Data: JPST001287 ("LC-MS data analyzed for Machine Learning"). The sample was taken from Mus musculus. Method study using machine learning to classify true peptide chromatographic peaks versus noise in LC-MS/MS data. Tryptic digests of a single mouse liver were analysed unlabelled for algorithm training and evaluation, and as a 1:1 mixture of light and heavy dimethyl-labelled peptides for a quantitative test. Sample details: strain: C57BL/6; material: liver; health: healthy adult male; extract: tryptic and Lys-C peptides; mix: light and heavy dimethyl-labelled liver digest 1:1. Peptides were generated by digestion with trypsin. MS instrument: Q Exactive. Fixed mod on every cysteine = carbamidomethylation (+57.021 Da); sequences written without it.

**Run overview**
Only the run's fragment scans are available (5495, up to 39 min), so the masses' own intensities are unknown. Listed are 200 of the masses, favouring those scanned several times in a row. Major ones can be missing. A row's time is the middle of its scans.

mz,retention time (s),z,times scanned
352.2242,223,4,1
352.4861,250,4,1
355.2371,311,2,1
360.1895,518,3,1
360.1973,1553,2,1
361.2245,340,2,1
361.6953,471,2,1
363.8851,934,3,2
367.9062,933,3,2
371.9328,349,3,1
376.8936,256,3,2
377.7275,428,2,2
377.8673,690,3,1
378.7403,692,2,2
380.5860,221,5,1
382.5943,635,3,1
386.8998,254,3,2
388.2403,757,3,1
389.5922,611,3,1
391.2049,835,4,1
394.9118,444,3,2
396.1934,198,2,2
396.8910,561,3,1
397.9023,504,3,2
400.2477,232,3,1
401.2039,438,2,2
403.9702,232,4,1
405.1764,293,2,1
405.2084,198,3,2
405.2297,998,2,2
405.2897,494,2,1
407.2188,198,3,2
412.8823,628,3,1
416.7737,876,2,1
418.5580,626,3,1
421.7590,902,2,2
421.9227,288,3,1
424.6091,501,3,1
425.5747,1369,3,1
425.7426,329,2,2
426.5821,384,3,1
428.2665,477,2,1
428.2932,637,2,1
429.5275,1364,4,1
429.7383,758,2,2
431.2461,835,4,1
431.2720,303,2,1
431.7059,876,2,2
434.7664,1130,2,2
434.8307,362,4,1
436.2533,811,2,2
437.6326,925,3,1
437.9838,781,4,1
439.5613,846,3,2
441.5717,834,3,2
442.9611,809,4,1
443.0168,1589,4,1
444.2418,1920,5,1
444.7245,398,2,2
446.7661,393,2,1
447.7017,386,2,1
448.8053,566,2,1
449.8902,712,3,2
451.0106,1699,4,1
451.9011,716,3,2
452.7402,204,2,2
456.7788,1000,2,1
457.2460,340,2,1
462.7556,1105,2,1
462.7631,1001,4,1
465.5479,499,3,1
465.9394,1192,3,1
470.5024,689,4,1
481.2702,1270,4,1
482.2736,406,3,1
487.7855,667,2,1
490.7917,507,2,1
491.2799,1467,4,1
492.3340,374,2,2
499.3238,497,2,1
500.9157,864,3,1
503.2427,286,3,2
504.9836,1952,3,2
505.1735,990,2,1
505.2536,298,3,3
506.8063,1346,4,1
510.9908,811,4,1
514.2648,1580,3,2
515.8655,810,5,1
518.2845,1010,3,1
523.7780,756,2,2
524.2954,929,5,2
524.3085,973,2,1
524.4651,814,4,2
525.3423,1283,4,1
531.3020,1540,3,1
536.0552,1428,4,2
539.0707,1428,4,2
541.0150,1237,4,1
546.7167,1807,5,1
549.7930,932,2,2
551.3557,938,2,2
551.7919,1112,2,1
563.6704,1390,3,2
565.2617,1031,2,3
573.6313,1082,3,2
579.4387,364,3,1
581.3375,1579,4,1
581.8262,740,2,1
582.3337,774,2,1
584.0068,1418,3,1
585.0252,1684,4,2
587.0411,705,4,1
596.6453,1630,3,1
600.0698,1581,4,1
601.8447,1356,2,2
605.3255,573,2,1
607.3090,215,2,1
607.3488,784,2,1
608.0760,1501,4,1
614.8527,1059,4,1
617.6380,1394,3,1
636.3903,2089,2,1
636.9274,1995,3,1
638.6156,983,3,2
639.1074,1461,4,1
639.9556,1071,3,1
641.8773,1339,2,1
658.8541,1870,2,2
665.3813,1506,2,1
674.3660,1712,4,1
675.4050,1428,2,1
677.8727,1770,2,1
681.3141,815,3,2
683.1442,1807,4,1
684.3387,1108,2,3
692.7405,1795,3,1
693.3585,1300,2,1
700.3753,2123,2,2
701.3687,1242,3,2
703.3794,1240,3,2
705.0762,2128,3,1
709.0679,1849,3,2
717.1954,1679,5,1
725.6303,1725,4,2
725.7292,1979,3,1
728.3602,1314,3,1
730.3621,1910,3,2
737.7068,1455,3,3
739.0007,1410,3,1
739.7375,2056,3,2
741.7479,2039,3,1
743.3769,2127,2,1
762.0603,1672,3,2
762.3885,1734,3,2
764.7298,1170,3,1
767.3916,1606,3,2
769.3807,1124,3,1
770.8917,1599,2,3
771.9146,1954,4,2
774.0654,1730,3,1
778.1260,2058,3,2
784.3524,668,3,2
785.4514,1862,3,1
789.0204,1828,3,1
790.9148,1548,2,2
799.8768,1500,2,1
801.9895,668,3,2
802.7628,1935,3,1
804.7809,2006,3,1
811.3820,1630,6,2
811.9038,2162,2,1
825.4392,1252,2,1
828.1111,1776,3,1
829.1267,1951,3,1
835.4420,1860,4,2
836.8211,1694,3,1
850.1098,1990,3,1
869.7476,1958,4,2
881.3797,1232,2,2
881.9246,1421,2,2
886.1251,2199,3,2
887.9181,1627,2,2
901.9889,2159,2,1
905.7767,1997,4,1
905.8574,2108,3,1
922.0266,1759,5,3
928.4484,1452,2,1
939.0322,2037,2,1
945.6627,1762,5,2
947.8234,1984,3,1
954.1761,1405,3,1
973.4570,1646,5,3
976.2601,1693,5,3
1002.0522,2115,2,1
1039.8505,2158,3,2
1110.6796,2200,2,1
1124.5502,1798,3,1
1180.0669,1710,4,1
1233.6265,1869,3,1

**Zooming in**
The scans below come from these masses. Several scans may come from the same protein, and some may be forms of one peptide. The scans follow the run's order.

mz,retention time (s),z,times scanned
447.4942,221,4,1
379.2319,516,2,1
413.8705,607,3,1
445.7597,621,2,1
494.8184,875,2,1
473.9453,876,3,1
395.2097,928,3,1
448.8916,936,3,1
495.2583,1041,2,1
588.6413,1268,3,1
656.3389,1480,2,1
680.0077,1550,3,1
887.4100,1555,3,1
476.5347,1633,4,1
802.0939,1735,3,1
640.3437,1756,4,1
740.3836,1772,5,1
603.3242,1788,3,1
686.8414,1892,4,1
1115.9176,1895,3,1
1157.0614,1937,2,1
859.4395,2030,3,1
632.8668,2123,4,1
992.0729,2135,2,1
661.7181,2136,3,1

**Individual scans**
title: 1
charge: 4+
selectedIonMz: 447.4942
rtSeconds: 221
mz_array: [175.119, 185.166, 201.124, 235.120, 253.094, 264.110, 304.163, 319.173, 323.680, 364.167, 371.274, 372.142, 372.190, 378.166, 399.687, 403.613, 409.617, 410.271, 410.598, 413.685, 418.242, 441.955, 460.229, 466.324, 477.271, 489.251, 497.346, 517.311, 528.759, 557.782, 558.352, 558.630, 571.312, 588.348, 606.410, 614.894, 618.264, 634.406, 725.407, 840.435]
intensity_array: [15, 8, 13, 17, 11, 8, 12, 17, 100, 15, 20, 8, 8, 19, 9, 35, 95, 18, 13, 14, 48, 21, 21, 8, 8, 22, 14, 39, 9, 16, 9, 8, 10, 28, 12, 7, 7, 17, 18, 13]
Explained peaks: 175.119 (y1 +R), 304.163 (y2 +E), 323.680 (y5^2 +GK[+28.0313]E), 460.229 (y8^2 +TGD), 528.759 (y9^2 +H), 558.630 (y14^3), 497.346 (b4), 634.406 (b5 +H), 571.312 (b10^2), 372.190 (y6-H2O^2), 185.166 (a2), 606.410 (a5)
Assignment: IVQK[+28.0313]HPHTGDGK[+28.0313]EER
ID confidence: 0.85
Next best: nothing close
Protein: Death-associated protein 1 (Dap, Q91XC8)

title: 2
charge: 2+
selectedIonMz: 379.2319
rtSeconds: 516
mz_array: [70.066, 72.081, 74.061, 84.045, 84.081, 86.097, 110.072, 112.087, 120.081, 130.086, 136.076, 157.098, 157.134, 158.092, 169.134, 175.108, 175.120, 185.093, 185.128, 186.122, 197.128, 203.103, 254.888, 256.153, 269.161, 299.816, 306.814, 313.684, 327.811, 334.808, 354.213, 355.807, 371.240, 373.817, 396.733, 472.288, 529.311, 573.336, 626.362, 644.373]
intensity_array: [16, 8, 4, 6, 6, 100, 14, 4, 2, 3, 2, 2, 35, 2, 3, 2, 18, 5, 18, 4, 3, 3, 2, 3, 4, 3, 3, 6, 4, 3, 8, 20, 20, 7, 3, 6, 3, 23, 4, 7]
Explained peaks: 175.120 (y1 +R), 371.240 (y3 +PV), 472.288 (y4 +T), 573.336 (y5 +T), 644.373 (y6 +A), 185.128 (b2 +LA), 158.092 (y1-NH3), 354.213 (y3-NH3), 626.362 (y6-H2O), 313.684 (y6-H2O^2), 157.134 (a2), 169.134 (int(PV-CO)), 175.108 (int(TT-CO)), 185.093 (int(TT-H2O)), 197.128 (int(PV)), 203.103 (int(TT)), 70.066 (P immonium), 72.081 (V immonium), 74.061 (T immonium), 86.097 (L/I immonium), 112.087 (R-NH3 immonium)
Assignment: LATTPVR
ID confidence: 0.99
Next best: nothing close
Protein: Dimethylglycine dehydrogenase, mitochondrial (Dmgdh, Q9DBT9)

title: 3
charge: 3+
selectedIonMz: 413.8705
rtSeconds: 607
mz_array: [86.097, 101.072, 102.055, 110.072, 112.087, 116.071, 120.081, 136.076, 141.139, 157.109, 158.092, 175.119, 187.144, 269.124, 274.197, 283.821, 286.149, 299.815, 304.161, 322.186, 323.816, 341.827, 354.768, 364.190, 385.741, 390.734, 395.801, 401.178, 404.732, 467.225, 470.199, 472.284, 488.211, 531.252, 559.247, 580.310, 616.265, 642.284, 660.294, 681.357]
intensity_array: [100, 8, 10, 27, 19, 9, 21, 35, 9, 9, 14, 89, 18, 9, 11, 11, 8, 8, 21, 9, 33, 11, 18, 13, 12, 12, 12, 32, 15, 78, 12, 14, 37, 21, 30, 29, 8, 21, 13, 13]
Explained peaks: 175.119 (y1 +R), 304.161 (y2 +E), 467.225 (y3 +Y), 580.310 (y4 +L), 681.357 (y5 +T), 286.149 (b2 +RE), 401.178 (b3 +D), 488.211 (b4 +S), 559.247 (b5 +A), 660.294 (b6 +T), 157.109 (y1-H2O), 158.092 (y1-NH3), 269.124 (b2-NH3), 470.199 (b4-H2O), 642.284 (b6-H2O), 531.252 (a5), 86.097 (L/I immonium), 102.055 (E immonium), 112.087 (R-NH3 immonium), 136.076 (Y immonium)
Assignment: REDSATLYER
ID confidence: 0.99
Next best: nothing close
Protein: Dimethylglycine dehydrogenase, mitochondrial (Dmgdh, Q9DBT9)

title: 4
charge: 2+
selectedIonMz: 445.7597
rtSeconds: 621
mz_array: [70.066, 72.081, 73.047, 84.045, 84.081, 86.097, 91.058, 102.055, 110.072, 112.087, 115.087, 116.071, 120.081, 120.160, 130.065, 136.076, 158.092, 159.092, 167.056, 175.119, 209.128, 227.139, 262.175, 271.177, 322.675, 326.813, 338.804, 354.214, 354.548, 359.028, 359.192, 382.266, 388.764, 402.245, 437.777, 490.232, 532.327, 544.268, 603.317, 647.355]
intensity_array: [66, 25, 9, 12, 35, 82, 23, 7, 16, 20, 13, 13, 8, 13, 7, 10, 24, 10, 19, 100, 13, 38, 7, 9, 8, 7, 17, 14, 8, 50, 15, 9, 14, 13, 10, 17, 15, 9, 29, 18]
Explained peaks: 175.119 (y1 +R), 532.327 (y4 +MII), 647.355 (y5 +D), 402.245 (y6^2 +K[+28.0313]), 359.192 (b3 +SK[+28.0313]D), 490.232 (b4 +M), 603.317 (b5 +I), 158.092 (y1-NH3), 271.177 (y2-NH3), 227.139 (b2-NH3), 86.097 (L/I immonium), 112.087 (R-NH3 immonium)
Assignment: SK[+28.0313]DMIIR
ID confidence: 0.90
Next best: nothing close
Protein: Medium-chain acyl-CoA ligase ACSF2, mitochondrial (Acsf2, Q8VCW8)

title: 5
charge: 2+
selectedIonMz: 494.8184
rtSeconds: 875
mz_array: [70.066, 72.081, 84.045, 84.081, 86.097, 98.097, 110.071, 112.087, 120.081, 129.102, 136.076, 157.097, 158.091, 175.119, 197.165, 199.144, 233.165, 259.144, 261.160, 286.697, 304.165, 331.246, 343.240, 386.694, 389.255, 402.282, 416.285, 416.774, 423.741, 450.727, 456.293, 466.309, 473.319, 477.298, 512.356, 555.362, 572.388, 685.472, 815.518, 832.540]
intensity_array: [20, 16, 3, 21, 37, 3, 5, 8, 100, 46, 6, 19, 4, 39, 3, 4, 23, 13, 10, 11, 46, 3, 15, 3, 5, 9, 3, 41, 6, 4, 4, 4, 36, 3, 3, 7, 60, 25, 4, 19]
Explained peaks: 175.119 (y1 +R), 331.246 (y2 +K[+28.0313]), 402.282 (y3 +A), 473.319 (y4 +A), 572.388 (y5 +V), 286.697 (y5^2), 685.472 (y6 +I), 343.240 (y6^2), 832.540 (y7 +F), 416.774 (y7^2), 466.309 (y8^2 +V), 157.097 (b2 +GV), 304.165 (b3 +F), 158.091 (y1-NH3), 456.293 (y4-NH3), 555.362 (y5-NH3), 815.518 (y7-NH3), 129.102 (a2), 233.165 (int(FI-CO)), 261.160 (int(FI)), 72.081 (V immonium), 86.097 (L/I immonium), 112.087 (R-NH3 immonium), 120.081 (F immonium)
Assignment: GVFIVAAK[+28.0313]R
ID confidence: 0.90
Next best: nothing close
Protein: 3-ketoacyl-CoA thiolase, mitochondrial (Acaa2, Q8BWT1)

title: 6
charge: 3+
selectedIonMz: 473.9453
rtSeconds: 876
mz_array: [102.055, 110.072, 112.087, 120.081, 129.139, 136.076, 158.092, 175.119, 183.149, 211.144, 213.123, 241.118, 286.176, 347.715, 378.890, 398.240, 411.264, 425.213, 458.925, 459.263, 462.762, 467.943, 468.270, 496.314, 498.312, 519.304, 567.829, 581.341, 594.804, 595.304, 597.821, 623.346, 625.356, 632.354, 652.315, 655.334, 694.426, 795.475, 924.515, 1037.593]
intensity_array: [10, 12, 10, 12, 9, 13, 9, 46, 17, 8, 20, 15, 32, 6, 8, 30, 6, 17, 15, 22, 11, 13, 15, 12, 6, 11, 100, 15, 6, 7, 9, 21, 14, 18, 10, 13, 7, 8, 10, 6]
Explained peaks: 175.119 (y1 +R), 425.213 (y3 +SY), 581.341 (y4 +K[+28.0313]), 694.426 (y5 +L), 347.715 (y5^2), 795.475 (y6 +T), 398.240 (y6^2), 924.515 (y7 +E), 462.762 (y7^2), 1037.593 (y8 +L), 519.304 (y8^2), 567.829 (y9^2 +P), 378.890 (y9^3), 632.354 (y10^2 +E), 286.176 (b2 +K[+28.0313]E), 496.314 (b4 +PL), 625.356 (b5 +E), 498.312 (b8^2 +TLK[+28.0313]), 158.092 (y1-NH3), 129.139 (a1), 467.943 (precursor-H2O^3), 468.270 (precursor-NH3^3), 183.149 (int(PL-CO)), 211.144 (int(PL)), 102.055 (E immonium), 112.087 (R-NH3 immonium), 136.076 (Y immonium)
Assignment: K[+28.0313]EPLETLK[+28.0313]SYR
ID confidence: 0.80
Next best: [+28.0313]-KEPLETLK[+28.0313]SYR [0.05]
The fragments leave the site open.
Protein: Mitochondrial amidoxime reducing component 2 (Mtarc2, Q922Q1) (or a close relative)

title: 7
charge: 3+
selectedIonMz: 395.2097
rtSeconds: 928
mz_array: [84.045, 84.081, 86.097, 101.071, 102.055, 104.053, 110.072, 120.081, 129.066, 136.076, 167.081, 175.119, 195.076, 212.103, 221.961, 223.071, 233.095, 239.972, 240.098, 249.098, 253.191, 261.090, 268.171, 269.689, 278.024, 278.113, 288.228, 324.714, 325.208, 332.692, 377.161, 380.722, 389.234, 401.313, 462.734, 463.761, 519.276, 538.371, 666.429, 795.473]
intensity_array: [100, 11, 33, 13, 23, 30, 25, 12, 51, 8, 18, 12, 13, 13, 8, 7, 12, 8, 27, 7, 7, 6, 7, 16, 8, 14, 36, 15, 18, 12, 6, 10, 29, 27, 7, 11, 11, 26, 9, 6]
Explained peaks: 288.228 (y2 +K[+28.0313]L), 401.313 (y3 +L), 538.371 (y4 +H), 269.689 (y4^2), 666.429 (y5 +Q), 795.473 (y6 +E), 463.761 (y7^2 +M), 325.208 (y5-NH3^2), 389.234 (y6-H2O^2), 519.276 (y8-NH3^2), 240.098 (b2-H2O), 102.055 (a1), 233.095 (int(ME-CO)), 261.090 (int(ME)), 84.045 (E-H2O immonium), 86.097 (L/I immonium), 101.071 (Q immonium), 104.053 (M immonium), 110.072 (H immonium)
Assignment: EQMEQHLK[+28.0313]L
ID confidence: 0.90
Next best: nothing close
Protein: Medium-chain acyl-CoA ligase ACSF2, mitochondrial (Acsf2, Q8VCW8)

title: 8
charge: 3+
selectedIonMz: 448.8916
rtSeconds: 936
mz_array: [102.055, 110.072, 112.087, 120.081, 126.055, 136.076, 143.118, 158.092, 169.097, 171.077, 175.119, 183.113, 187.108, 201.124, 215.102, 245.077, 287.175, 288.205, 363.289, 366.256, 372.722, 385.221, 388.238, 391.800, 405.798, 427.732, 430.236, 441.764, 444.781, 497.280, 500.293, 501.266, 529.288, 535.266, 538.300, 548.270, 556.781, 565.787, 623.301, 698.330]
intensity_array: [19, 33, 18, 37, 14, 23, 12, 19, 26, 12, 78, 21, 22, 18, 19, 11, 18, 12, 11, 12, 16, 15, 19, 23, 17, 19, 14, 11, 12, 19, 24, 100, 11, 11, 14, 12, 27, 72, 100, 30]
Explained peaks: 175.119 (y1 +R), 535.266 (y4 +QMT), 698.330 (y5 +Y), 427.732 (y6^2 +K[+28.0313]), 501.266 (y7^2 +F), 565.787 (y8^2 +E), 623.301 (y9^2 +D), 215.102 (b2 +VD), 158.092 (y1-NH3), 556.781 (y8-H2O^2), 187.108 (a2), 245.077 (int(DE)), 548.270 (int(DEFK[+28.0313])), 102.055 (E immonium), 112.087 (R-NH3 immonium), 120.081 (F immonium), 136.076 (Y immonium)
Assignment: VDEFK[+28.0313]YQMTR
ID confidence: 0.90
Next best: nothing close
Protein: Dimethylglycine dehydrogenase, mitochondrial (Dmgdh, Q9DBT9)

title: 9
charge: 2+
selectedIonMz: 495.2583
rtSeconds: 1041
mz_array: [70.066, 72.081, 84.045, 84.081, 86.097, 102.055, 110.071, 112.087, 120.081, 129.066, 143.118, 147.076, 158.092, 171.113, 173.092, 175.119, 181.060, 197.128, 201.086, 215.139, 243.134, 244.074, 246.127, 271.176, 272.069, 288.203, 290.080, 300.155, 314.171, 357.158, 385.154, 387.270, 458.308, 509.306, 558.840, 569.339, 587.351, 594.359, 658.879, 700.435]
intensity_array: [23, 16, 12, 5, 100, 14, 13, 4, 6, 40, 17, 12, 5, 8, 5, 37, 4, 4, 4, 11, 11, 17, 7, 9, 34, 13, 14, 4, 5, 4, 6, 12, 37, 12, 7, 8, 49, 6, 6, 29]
Explained peaks: 175.119 (y1 +R), 288.203 (y2 +I), 387.270 (y3 +V), 458.308 (y4 +A), 587.351 (y5 +E), 700.435 (y6 +I), 290.080 (b2 +EC), 158.092 (y1-NH3), 271.176 (y2-NH3), 569.339 (y5-H2O), 272.069 (b2-H2O), 385.154 (b3-H2O), 102.055 (a1), 143.118 (int(AV-CO)), 171.113 (int(AV)), 173.092 (int(EA-CO)), 201.086 (int(EA)), 215.139 (int(IE-CO)), 243.134 (int(IE)), 300.155 (int(EAV)), 314.171 (int(IEA)), 72.081 (V immonium), 84.045 (E-H2O immonium), 86.097 (L/I immonium), 112.087 (R-NH3 immonium)
Assignment: ECIEAVIR
ID confidence: 0.99
Next best: nothing close
Protein: Alanine aminotransferase 1 (Gpt, Q8QZR5)

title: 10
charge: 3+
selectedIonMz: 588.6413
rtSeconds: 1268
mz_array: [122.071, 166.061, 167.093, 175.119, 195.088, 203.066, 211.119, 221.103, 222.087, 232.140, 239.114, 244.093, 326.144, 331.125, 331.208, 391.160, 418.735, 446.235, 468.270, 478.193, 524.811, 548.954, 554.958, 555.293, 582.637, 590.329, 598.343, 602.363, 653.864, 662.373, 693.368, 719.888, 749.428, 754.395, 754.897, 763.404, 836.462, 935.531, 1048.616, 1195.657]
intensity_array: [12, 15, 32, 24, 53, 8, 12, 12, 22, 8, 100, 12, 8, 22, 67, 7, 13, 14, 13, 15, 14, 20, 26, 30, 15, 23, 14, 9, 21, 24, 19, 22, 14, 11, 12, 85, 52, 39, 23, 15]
Explained peaks: 175.119 (y1 +R), 232.140 (y2 +G), 331.208 (y3 +V), 446.235 (y4 +D), 602.363 (y5 +K[+28.0313]), 749.428 (y6 +F), 836.462 (y7 +S), 418.735 (y7^2), 935.531 (y8 +V), 468.270 (y8^2), 1048.616 (y9 +L), 524.811 (y9^2), 598.343 (y10^2 +F), 662.373 (y11^2 +Q), 719.888 (y12^2 +D), 763.404 (y13^2 +S), 554.958 (y14^3 +H), 239.114 (b2 +TH), 326.144 (b3 +S), 653.864 (y11-NH3^2), 754.395 (y13-H2O^2), 754.897 (y13-NH3^2), 221.103 (b2-H2O), 211.119 (a2), 582.637 (precursor-H2O^3), 203.066 (int(SD)), 244.093 (int(DQ)), 331.125 (int(SDQ)), 391.160 (int(DQF)), 478.193 (int(SDQF)), 555.293 (y14^3 iso1)
Assignment: THSDQFLVSFK[+28.0313]DVGR
ID confidence: 0.90
Next best: nothing close
Protein: ATP synthase F(1) complex subunit gamma, mitochondrial (Atp5f1c, Q91VR2)

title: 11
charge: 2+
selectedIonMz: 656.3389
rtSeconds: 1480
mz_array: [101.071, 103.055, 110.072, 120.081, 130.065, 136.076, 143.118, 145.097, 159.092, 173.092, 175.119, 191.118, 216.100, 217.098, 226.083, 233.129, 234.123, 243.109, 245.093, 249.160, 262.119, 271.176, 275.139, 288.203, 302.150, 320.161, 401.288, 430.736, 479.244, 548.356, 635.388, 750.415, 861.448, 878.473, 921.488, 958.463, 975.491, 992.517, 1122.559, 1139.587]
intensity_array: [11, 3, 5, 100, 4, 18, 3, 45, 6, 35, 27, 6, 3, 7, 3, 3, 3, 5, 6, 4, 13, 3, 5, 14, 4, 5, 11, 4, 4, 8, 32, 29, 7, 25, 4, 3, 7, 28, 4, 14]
Explained peaks: 175.119 (y1 +R), 288.203 (y2 +L), 401.288 (y3 +L), 548.356 (y4 +F), 635.388 (y5 +S), 750.415 (y6 +D), 878.473 (y7 +Q), 992.517 (y8 +N), 1139.587 (y9 +F), 173.092 (b2 +TA), 320.161 (b3 +F), 271.176 (y2-NH3), 861.448 (y7-NH3), 430.736 (y7-H2O^2), 975.491 (y8-NH3), 1122.559 (y9-NH3), 302.150 (b3-H2O), 145.097 (a2), 234.123 (int(FN-CO)), 243.109 (int(NQ)), 262.119 (int(FN)), 101.071 (Q immonium), 120.081 (F immonium)
Assignment: TAFNQDSFLLR
ID confidence: 0.99
Next best: nothing close
Protein: UDP-glucuronosyltransferase 1A1 (Ugt1a1, Q63886)

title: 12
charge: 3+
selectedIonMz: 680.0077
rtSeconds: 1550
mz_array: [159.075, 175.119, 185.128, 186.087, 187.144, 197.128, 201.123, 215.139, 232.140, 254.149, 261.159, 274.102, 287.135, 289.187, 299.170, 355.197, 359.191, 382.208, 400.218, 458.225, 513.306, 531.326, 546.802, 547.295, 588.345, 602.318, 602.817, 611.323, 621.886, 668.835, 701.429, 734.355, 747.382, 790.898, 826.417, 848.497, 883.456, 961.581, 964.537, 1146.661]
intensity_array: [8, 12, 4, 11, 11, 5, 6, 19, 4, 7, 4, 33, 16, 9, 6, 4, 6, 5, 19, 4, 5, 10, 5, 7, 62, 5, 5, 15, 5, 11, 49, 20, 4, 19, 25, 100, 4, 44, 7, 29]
Explained peaks: 175.119 (y1 +R), 232.140 (y2 +G), 964.537 (y8), 546.802 (y9^2 +Q), 611.323 (y10^2 +E), 668.835 (y11^2 +D), 734.355 (y12^2 +M), 790.898 (y13^2 +L), 826.417 (y14^2 +A), 159.075 (b2 +TG), 274.102 (b3 +D), 458.225 (b5 +IA), 602.318 (y10-H2O^2), 602.817 (y10-H2O^2 iso1)
Assignment: TGDIALMDEQGFCK[+28.0313]IVGR
ID confidence: 0.85
Next best: nothing close
Protein: Medium-chain acyl-CoA ligase ACSF2, mitochondrial (Acsf2, Q8VCW8)

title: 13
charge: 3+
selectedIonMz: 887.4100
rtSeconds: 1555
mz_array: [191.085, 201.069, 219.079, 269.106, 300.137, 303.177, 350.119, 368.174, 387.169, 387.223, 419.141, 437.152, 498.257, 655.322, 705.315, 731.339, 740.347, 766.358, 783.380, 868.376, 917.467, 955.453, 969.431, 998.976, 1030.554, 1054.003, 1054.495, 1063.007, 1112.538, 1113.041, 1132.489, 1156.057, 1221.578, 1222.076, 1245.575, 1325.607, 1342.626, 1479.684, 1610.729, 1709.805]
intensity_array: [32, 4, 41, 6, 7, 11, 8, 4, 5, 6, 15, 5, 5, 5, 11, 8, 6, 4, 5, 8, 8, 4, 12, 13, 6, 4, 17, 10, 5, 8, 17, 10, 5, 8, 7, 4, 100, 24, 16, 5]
Explained peaks: 303.177 (y2 +QR), 705.315 (y6), 868.376 (y7 +Y), 969.431 (y8 +T), 1132.489 (y9 +Y), 1245.575 (y10 +I), 1342.626 (y11 +P), 1479.684 (y12 +H), 740.347 (y12^2), 1610.729 (y13 +M), 1709.805 (y14 +V), 955.453 (y16^2 +SL), 998.976 (y17^2 +S), 1063.007 (y18^2 +Q), 1112.538 (y19^2 +V), 1156.057 (y20^2 +S), 1221.578 (y21^2 +M), 219.079 (b2 +SM), 350.119 (b3 +M), 437.152 (b4 +S), 1325.607 (y11-NH3), 731.339 (y12-H2O^2), 1054.003 (y18-H2O^2), 1054.495 (y18-NH3^2), 201.069 (b2-H2O), 419.141 (b4-H2O), 191.085 (a2), 269.106 (int(MH)), 368.174 (int(VMH)), 387.223 (int(SSLV)), 1113.041 (y19^2 iso1), 1222.076 (y21^2 iso1)
Assignment: SMMSVQSSLVMHPIYTYGSEEQR
ID confidence: 0.99
Next best: nothing close
Protein: Glutaryl-CoA dehydrogenase, mitochondrial (Gcdh, Q60759)

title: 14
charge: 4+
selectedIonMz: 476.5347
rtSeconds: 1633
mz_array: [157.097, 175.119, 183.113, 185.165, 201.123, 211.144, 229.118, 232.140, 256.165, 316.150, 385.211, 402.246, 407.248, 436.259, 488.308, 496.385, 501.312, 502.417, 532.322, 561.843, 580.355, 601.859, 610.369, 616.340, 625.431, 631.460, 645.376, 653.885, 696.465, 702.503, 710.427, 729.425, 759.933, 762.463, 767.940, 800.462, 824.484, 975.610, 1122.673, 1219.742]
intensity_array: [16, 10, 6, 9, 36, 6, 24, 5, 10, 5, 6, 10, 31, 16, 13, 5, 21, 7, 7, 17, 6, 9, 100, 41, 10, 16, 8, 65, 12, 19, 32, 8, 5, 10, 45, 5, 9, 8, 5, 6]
Explained peaks: 175.119 (y1 +R), 232.140 (y2 +G), 762.463 (y6), 975.610 (y8 +GK[+28.0313]), 488.308 (y8^2), 1122.673 (y9 +F), 561.843 (y9^2), 610.369 (y10^2 +P), 407.248 (y10^3), 653.885 (y11^2 +S), 436.259 (y11^3), 710.427 (y12^2 +L), 767.940 (y13^2 +D), 824.484 (y14^2 +I), 157.097 (b2 +VG), 256.165 (b3 +V), 601.859 (y10-NH3^2), 645.376 (y11-NH3^2), 183.113 (int(LS-H2O)), 201.123 (int(LS)), 229.118 (int(ID)), 316.150 (int(DLS))
Assignment: VGVIDLSPFGK[+28.0313]FNIK[+28.0313]GR
ID confidence: 0.85
Next best: nothing close
Protein: Dimethylglycine dehydrogenase, mitochondrial (Dmgdh, Q9DBT9)

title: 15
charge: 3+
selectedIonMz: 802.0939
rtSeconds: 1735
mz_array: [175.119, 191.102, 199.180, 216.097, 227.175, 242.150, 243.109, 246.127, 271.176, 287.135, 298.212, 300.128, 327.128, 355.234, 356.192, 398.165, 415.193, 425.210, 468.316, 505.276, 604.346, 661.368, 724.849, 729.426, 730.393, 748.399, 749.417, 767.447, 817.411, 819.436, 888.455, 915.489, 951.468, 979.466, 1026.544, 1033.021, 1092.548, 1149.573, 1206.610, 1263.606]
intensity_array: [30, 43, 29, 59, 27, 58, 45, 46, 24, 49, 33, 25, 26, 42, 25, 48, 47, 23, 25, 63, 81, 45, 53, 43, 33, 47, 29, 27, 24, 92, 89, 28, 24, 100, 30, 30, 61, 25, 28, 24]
Explained peaks: 191.102 (y2 +TA), 271.176 (b3 +GGK[+28.0313]), 505.276 (b5 +YA), 604.346 (b6 +V), 661.368 (b7 +G), 748.399 (b8 +S), 819.436 (b9 +A), 979.466 (b10 +C), 1092.548 (b11 +I), 1149.573 (b12 +G), 1263.606 (b14 +GG), 724.849 (b16^2 +QG), 287.135 (y3-H2O), 415.193 (y4-H2O), 730.393 (b8-H2O), 951.468 (a10), 199.180 (int(LI-CO)), 216.097 (int(NT)), 227.175 (int(LI)), 242.150 (int(IQ)), 243.109 (int(QN)), 298.212 (int(IAL)), 300.128 (int(GGGQ)), 355.234 (int(IIQ)), 356.192 (int(IQN)), 468.316 (int(LIIQ))
Assignment: GGK[+28.0313]YAVGSACIGGGQGIALIIQNTA
ID confidence: 0.85
Next best: nothing close
Protein: 3-ketoacyl-CoA thiolase, mitochondrial (Acaa2, Q8BWT1)

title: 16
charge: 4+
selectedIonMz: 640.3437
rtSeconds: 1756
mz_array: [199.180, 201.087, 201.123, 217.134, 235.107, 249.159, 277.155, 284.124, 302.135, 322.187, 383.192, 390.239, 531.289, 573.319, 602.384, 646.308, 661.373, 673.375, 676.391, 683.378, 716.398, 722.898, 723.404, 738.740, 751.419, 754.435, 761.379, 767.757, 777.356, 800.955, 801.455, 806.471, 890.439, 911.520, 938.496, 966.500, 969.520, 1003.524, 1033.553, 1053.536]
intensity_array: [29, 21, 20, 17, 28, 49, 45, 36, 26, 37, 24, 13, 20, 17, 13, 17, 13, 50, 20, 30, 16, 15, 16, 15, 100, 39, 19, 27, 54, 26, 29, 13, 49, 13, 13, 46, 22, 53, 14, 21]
Explained peaks: 661.373 (y6), 911.520 (y8 +HL), 573.319 (y10^2 +AY), 673.375 (y12^2 +SL), 751.419 (y14^2 +GV), 800.955 (y15^2 +V), 966.500 (y19^2), 201.087 (b2 +AE), 302.135 (b3 +T), 284.124 (b3-H2O), 383.192 (b4-H2O), 723.404 (b8-H2O), 322.187 (int(HLA)), 801.455 (y15^2 iso1)
Assignment: AETVIIGGGCVGVSLAYHLAK[+28.0313]AGMR
ID confidence: 0.35
Next best: nothing close
Protein: Dimethylglycine dehydrogenase, mitochondrial (Dmgdh, Q9DBT9), if the peptide is right

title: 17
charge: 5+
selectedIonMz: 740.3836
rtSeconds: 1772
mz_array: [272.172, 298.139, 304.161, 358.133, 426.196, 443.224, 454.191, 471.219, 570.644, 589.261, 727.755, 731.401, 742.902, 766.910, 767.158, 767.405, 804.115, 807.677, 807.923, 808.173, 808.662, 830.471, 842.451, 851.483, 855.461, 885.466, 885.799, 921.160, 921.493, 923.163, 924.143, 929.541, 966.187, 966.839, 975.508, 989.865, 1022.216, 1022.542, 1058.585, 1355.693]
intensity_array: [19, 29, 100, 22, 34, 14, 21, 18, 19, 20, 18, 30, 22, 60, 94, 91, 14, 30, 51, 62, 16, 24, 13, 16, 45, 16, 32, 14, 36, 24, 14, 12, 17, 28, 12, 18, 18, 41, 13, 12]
Explained peaks: 304.161 (y2 +ER), 731.401 (y6), 830.471 (y7 +V), 929.541 (y8 +V), 742.902 (y13^2), 855.461 (y15^2 +PQ), 570.644 (y15^3), 1058.585 (y18^2 +LK[+28.0313]H), 804.115 (y20^3 +FF), 842.451 (y21^3 +D), 885.466 (y22^3 +E), 923.163 (y23^3 +L), 966.187 (y24^3 +E), 989.865 (y25^3 +A), 1022.216 (y26^3 +P), 358.133 (b4), 471.219 (b5 +I), 454.191 (b5-NH3), 443.224 (a5), 298.139 (int(PAE)), 885.799 (y22^3 iso1), 1022.542 (y26^3 iso1)
Assignment: GGENIYPAELEDFFLK[+28.0313]HPQVQEAQVVGVK[+28.0313]DER
ID confidence: 0.80
Next best: nothing close
Protein: Medium-chain acyl-CoA ligase ACSF2, mitochondrial (Acsf2, Q8VCW8), if the peptide is right

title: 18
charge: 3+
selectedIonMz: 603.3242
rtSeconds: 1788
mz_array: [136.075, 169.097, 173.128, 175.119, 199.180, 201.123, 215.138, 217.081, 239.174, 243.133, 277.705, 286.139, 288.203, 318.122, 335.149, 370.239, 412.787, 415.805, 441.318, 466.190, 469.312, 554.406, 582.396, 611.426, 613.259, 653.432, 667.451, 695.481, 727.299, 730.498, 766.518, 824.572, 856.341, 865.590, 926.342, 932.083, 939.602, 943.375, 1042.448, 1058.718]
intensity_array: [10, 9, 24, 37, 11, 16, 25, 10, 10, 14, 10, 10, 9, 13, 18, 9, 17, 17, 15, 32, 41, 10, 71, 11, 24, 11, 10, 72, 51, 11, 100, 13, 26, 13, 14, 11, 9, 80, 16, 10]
Explained peaks: 175.119 (y1 +R), 335.149 (y2 +C), 466.190 (y3 +M), 613.259 (y4 +F), 727.299 (y5 +N), 856.341 (y6 +E), 943.375 (y7 +S), 1042.448 (y8 +V), 469.312 (b4), 582.396 (b5 +L), 695.481 (b6 +L), 766.518 (b7 +A), 865.590 (b8 +V), 318.122 (y2-NH3), 926.342 (y7-NH3), 239.174 (b2-NH3), 441.318 (a4), 554.406 (a5), 217.081 (int(SE))
Assignment: VK[+28.0313]NVLLAVSENFMCR
ID confidence: 0.85
Next best: nothing close
Protein: UDP-glucuronosyltransferase 1A1 (Ugt1a1, Q63886)

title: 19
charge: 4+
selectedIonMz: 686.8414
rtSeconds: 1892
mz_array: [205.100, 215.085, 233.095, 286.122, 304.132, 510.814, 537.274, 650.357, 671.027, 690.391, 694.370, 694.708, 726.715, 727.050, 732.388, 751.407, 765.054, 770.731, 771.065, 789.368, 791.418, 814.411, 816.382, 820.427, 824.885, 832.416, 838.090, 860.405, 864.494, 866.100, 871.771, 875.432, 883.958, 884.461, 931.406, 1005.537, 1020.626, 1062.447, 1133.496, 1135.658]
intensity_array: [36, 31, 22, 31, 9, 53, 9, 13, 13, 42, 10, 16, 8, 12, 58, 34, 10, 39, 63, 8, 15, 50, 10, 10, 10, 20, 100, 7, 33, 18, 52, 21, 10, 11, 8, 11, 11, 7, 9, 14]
Explained peaks: 537.274 (y4), 650.357 (y5 +L), 751.407 (y6 +T), 864.494 (y7 +L), 1020.626 (y8 +K[+28.0313]), 510.814 (y8^2), 1135.658 (y9 +D), 690.391 (y11^2 +MI), 791.418 (y13^2 +SD), 883.958 (y15^2 +NA), 1005.537 (y17^2 +SK[+28.0313]), 694.370 (y18^3 +A), 732.388 (y19^3 +N), 770.731 (y20^3 +D), 814.411 (y21^3 +M), 838.090 (y22^3 +A), 871.771 (y23^3 +T), 233.095 (b2 +MT), 304.132 (b3 +A), 215.085 (b2-H2O), 286.122 (b3-H2O), 205.100 (a2), 694.708 (y18^3 iso1), 771.065 (y20^3 iso1), 884.461 (y15^2 iso1)
Assignment: MTAMDNASK[+28.0313]NASDMIDK[+28.0313]LTLTFNR
ID confidence: 0.85
Next best: nothing close
Protein: ATP synthase F(1) complex subunit gamma, mitochondrial (Atp5f1c, Q91VR2)

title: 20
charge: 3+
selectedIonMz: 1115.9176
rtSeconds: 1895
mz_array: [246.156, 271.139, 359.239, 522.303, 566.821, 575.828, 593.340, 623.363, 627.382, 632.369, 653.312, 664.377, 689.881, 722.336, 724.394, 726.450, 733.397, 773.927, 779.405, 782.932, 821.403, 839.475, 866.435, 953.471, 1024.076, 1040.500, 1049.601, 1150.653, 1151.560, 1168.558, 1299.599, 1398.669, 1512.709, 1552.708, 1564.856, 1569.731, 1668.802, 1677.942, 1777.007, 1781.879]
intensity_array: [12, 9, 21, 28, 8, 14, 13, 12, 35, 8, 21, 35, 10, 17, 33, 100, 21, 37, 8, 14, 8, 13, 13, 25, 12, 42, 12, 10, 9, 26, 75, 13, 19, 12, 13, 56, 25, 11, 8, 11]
Explained peaks: 246.156 (y2 +AR), 359.239 (y3 +L), 522.303 (y4 +Y), 593.340 (y5 +A), 664.377 (y6 +A), 779.405 (y7 +D), 866.435 (y8 +S), 953.471 (y9 +S), 1040.500 (y10 +S), 1168.558 (y11 +Q), 1299.599 (y12 +M), 1398.669 (y13 +V), 1512.709 (y14 +N), 1569.731 (y15 +G), 1668.802 (y16 +V), 1781.879 (y17 +I), 627.382 (b7), 726.450 (b8 +V), 1049.601 (b11 +PPE), 1150.653 (b12 +T), 575.828 (b12^2), 632.369 (b13^2 +I), 689.881 (b14^2 +D), 733.397 (b15^2 +S), 1564.856 (b16 +V), 782.932 (b16^2), 1677.942 (b17 +I), 839.475 (b17^2), 1777.007 (b18 +V), 1024.076 (b21^2 +GNV), 1552.708 (y15-NH3), 566.821 (b12-H2O^2), 623.363 (b13-H2O^2), 724.394 (b15-H2O^2), 773.927 (b16-H2O^2), 271.139 (int(VGN)), 653.312 (int(PPETID))
Assignment: AALSAGK[+28.0313]VPPETIDSVIVGNVMQSSSDAAYLAR
ID confidence: 0.80
Next best: nothing close
Protein: 3-ketoacyl-CoA thiolase, mitochondrial (Acaa2, Q8BWT1), if the peptide is right

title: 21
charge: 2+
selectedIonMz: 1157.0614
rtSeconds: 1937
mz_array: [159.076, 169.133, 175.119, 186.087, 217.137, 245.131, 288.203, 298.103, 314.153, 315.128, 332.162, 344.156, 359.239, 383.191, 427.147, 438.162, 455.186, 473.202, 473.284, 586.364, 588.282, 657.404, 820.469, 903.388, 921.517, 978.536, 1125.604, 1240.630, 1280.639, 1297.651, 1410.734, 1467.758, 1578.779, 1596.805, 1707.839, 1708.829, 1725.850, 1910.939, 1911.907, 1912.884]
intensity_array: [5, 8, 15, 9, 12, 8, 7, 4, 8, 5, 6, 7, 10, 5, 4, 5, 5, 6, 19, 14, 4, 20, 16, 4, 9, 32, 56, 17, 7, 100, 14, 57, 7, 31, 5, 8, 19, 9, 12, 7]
Explained peaks: 175.119 (y1 +R), 288.203 (y2 +L), 359.239 (y3 +A), 473.284 (y4 +N), 586.364 (y5 +L), 657.404 (y6 +A), 820.469 (y7 +Y), 921.517 (y8 +T), 978.536 (y9 +G), 1125.604 (y10 +F), 1240.630 (y11 +D), 1297.651 (y12 +G), 1410.734 (y13 +I), 1467.758 (y14 +G), 1596.805 (y15 +E), 1725.850 (y16 +E), 1910.939 (y18 +GQ), 245.131 (b2 +IM), 332.162 (b3 +S), 588.282 (b6 +AGQ), 903.388 (b9 +EEG), 1280.639 (y12-NH3), 1578.779 (y15-H2O), 1707.839 (y16-H2O), 1708.829 (y16-NH3), 314.153 (b3-H2O), 217.137 (a2), 159.076 (int(SA)), 186.087 (int(GQ)), 315.128 (int(GQE)), 344.156 (int(SAGQ))
Assignment: IMSAGQEEGIGDFGTYALNALR
ID confidence: 0.99
Next best: nothing close
Protein: Dimethylglycine dehydrogenase, mitochondrial (Dmgdh, Q9DBT9)

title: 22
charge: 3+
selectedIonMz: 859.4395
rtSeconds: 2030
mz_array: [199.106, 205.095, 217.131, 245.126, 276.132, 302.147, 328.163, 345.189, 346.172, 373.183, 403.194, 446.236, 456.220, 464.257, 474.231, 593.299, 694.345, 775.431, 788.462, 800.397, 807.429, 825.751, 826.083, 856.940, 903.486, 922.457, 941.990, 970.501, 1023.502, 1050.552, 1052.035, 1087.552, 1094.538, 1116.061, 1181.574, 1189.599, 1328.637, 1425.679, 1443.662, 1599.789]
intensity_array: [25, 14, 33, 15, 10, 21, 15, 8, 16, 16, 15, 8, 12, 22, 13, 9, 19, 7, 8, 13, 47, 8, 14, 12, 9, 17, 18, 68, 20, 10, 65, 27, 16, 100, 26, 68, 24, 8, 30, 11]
Explained peaks: 464.257 (y4), 593.299 (y5 +E), 694.345 (y6 +T), 807.429 (y7 +L), 922.457 (y8 +D), 1023.502 (y9 +T), 1094.538 (y10 +A), 1181.574 (y11 +S), 1328.637 (y12 +F), 1443.662 (y13 +D), 1599.789 (y14 +K[+28.0313]), 800.397 (y14^2), 856.940 (y15^2 +L), 970.501 (y18^2 +GGL), 1052.035 (y19^2 +Y), 1087.552 (y20^2 +A), 1116.061 (y21^2 +G), 1189.599 (y22^2 +F), 825.751 (y23^3 +P), 199.106 (b2 +TP), 346.172 (b3 +F), 403.194 (b4 +G), 474.231 (b5 +A), 328.163 (b3-H2O), 456.220 (b5-H2O), 446.236 (a5), 205.095 (int(FG)), 217.131 (int(PF-CO)), 245.126 (int(PF)), 276.132 (int(FGA)), 302.147 (int(PFG)), 373.183 (int(PFGA)), 826.083 (y23^3 iso1)
Assignment: TPFGAYGGLLK[+28.0313]DFSATDLTEFAAR
ID confidence: 0.90
Next best: nothing close
Protein: 3-ketoacyl-CoA thiolase, mitochondrial (Acaa2, Q8BWT1)

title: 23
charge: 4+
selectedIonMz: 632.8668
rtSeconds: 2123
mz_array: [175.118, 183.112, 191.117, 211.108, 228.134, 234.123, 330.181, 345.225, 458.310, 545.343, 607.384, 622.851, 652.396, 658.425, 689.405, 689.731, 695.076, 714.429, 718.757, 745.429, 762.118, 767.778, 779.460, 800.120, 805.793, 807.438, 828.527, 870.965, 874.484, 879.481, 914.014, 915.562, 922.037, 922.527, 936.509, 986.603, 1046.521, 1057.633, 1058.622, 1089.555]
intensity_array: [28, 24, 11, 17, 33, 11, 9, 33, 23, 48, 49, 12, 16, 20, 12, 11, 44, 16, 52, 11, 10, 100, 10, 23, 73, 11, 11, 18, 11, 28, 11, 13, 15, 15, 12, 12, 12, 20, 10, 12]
Explained peaks: 175.118 (y1 +R), 345.225 (y3 +GL), 458.310 (y4 +I), 545.343 (y5 +S), 658.425 (y6 +L), 828.527 (y8 +GL), 915.562 (y9 +S), 986.603 (y10 +A), 1057.633 (y11 +A), 607.384 (y12^2 +K[+28.0313]), 714.429 (y14^2 +VD), 652.396 (y18^3), 695.076 (y19^3 +Q), 718.757 (y20^3 +A), 767.778 (y21^3 +F), 805.793 (y22^3 +N), 228.134 (b2 +LN), 807.438 (b14^2), 879.481 (b16^2 +SG), 211.108 (b2-NH3), 870.965 (b16-NH3^2)
Assignment: LNFAQLK[+28.0313]EEVDK[+28.0313]AASGLLSIGLR
ID confidence: 0.80
Next best: nothing close
Protein: Medium-chain acyl-CoA ligase ACSF2, mitochondrial (Acsf2, Q8VCW8), if the peptide is right

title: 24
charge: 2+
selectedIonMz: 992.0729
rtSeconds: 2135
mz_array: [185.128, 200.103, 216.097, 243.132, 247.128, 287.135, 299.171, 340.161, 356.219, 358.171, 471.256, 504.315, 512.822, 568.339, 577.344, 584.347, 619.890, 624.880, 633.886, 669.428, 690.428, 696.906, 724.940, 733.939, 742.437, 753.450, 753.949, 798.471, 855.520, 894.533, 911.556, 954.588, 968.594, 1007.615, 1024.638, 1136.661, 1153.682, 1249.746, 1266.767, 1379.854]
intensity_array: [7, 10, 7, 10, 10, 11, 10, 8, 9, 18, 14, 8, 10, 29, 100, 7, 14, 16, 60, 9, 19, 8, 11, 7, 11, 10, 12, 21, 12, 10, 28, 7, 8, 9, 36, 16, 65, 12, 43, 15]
Explained peaks: 247.128 (y2 +LD), 200.103 (b2 +QA), 299.171 (b3 +V), 669.428 (b6 +ITK[+28.0313]), 798.471 (b7 +E), 911.556 (b8 +L), 1024.638 (b9 +I), 512.822 (b9^2), 1153.682 (b10 +E), 577.344 (b10^2), 1266.767 (b11 +I), 633.886 (b11^2), 1379.854 (b12 +I), 690.428 (b12^2), 733.939 (b13^2 +S), 894.533 (b8-NH3), 1007.615 (b9-NH3), 504.315 (b9-NH3^2), 1136.661 (b10-NH3), 568.339 (b10-H2O^2), 1249.746 (b11-NH3), 624.880 (b11-H2O^2), 724.940 (b13-H2O^2), 753.450 (b14-H2O^2), 753.949 (b14-NH3^2), 185.128 (int(AL)), 216.097 (int(SGA)), 243.132 (int(EL)), 287.135 (int(SGAA)), 356.219 (int(ELI))
Assignment: QAVITK[+28.0313]ELIEIISGAAALD
ID confidence: 0.85
Next best: nothing close
Protein: ATP synthase F(1) complex subunit gamma, mitochondrial (Atp5f1c, Q91VR2)

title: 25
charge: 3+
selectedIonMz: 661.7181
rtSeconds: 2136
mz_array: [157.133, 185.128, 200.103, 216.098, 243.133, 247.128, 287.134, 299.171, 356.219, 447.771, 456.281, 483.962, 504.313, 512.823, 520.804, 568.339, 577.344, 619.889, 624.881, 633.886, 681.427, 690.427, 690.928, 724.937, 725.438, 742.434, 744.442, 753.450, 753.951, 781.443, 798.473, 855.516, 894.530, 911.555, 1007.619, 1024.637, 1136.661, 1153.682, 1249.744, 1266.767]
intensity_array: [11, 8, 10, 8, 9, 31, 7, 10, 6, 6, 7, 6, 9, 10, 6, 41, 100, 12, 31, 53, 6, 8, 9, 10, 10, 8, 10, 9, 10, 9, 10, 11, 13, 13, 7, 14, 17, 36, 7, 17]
Same neutral mass as scan 24, in a different charge state and at about the same time. Recurring here: scan 24's b9, b9^2, b10, b10^2, b11, b11^2, b12^2 and y2.
Explained peaks: 247.128 (y2 +LD), 200.103 (b2 +QA), 299.171 (b3 +V), 798.473 (b7), 911.555 (b8 +L), 456.281 (b8^2), 1024.637 (b9 +I), 512.823 (b9^2), 1153.682 (b10 +E), 577.344 (b10^2), 1266.767 (b11 +I), 633.886 (b11^2), 690.427 (b12^2 +I), 781.443 (b7-NH3), 894.530 (b8-NH3), 447.771 (b8-NH3^2), 1007.619 (b9-NH3), 504.313 (b9-NH3^2), 1136.661 (b10-NH3), 568.339 (b10-H2O^2), 1249.744 (b11-NH3), 624.881 (b11-H2O^2), 681.427 (b12-H2O^2), 724.937 (b13-H2O^2), 753.450 (b14-H2O^2), 157.133 (int(AL-CO)), 185.128 (int(AL)), 216.098 (int(SGA)), 243.133 (int(EL)), 287.134 (int(SGAA)), 356.219 (int(ELI)), 690.928 (b12^2 iso1), 725.438 (b13-H2O^2 iso1), 753.951 (b14-H2O^2 iso1)
Assignment: QAVITK[+28.0313]ELIEIISGAAALD
ID confidence: 0.85
Next best: nothing close
Protein: ATP synthase F(1) complex subunit gamma, mitochondrial (Atp5f1c, Q91VR2)

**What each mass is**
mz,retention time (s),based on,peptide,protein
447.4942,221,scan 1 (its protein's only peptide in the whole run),IVQK[+28.0313]HPHTGDGK[+28.0313]EER,Dap (rests on one peptide)
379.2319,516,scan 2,LATTPVR,Dmgdh
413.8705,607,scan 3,REDSATLYER,Dmgdh
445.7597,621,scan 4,SK[+28.0313]DMIIR,Acsf2
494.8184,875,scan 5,GVFIVAAK[+28.0313]R,Acaa2
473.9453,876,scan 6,K[+28.0313]EPLETLK[+28.0313]SYR (site uncertain),Mtarc2 (or a close relative)
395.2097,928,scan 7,EQMEQHLK[+28.0313]L,Acsf2
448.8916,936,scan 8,VDEFK[+28.0313]YQMTR,Dmgdh
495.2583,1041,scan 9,ECIEAVIR,Gpt
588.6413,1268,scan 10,THSDQFLVSFK[+28.0313]DVGR,Atp5f1c
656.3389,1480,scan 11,TAFNQDSFLLR,Ugt1a1
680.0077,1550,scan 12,TGDIALMDEQGFCK[+28.0313]IVGR,Acsf2
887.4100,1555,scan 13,SMMSVQSSLVMHPIYTYGSEEQR,Gcdh
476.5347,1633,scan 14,VGVIDLSPFGK[+28.0313]FNIK[+28.0313]GR,Dmgdh
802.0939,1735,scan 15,GGK[+28.0313]YAVGSACIGGGQGIALIIQNTA,Acaa2
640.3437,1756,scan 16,AETVIIGGGCVGVSLAYHLAK[+28.0313]AGMR (only a guess),"Dmgdh, if the peptide is right"
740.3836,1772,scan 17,GGENIYPAELEDFFLK[+28.0313]HPQVQEAQVVGVK[+28.0313]DER (uncertain),"Acsf2, if the peptide is right"
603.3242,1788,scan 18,VK[+28.0313]NVLLAVSENFMCR,Ugt1a1
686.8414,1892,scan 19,MTAMDNASK[+28.0313]NASDMIDK[+28.0313]LTLTFNR,Atp5f1c
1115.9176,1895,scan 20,AALSAGK[+28.0313]VPPETIDSVIVGNVMQSSSDAAYLAR (uncertain),"Acaa2, if the peptide is right"
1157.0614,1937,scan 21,IMSAGQEEGIGDFGTYALNALR,Dmgdh
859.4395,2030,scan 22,TPFGAYGGLLK[+28.0313]DFSATDLTEFAAR,Acaa2
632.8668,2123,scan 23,LNFAQLK[+28.0313]EEVDK[+28.0313]AASGLLSIGLR (uncertain),"Acsf2, if the peptide is right"
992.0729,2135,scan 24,QAVITK[+28.0313]ELIEIISGAAALD,Atp5f1c
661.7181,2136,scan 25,QAVITK[+28.0313]ELIEIISGAAALD,Atp5f1c

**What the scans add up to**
- Scans 2, 3, 8, 14 and 21: 5 peptides of Dimethylglycine dehydrogenase, mitochondrial (Dmgdh, Q9DBT9). These scans cover residues 130-146, 522-538 and 681-712 of its 869 residues. Scan 16 may belong here too.
- Scans 4, 7 and 12: 3 peptides of Medium-chain acyl-CoA ligase ACSF2, mitochondrial (Acsf2, Q8VCW8). These scans cover residues 491-515 and 607-615 of its 615 residues. Scans 17 and 23 may belong here too.
- Scans 5, 15 and 22: 3 peptides of 3-ketoacyl-CoA thiolase, mitochondrial (Acaa2, Q8BWT1). These scans cover residues 6-38 and 373-397 of its 397 residues. Scan 20 may belong here too.
- Scans 10, 19, 24 and 25: 3 peptides of ATP synthase F(1) complex subunit gamma, mitochondrial (Atp5f1c, Q91VR2). These scans cover residues 144-158, 254-277 and 280-298 of its 298 residues.
- Scans 11 and 18: 2 peptides of UDP-glucuronosyltransferase 1A1 (Ugt1a1, Q63886). These scans cover residues 100-110 and 212-226 of its 535 residues.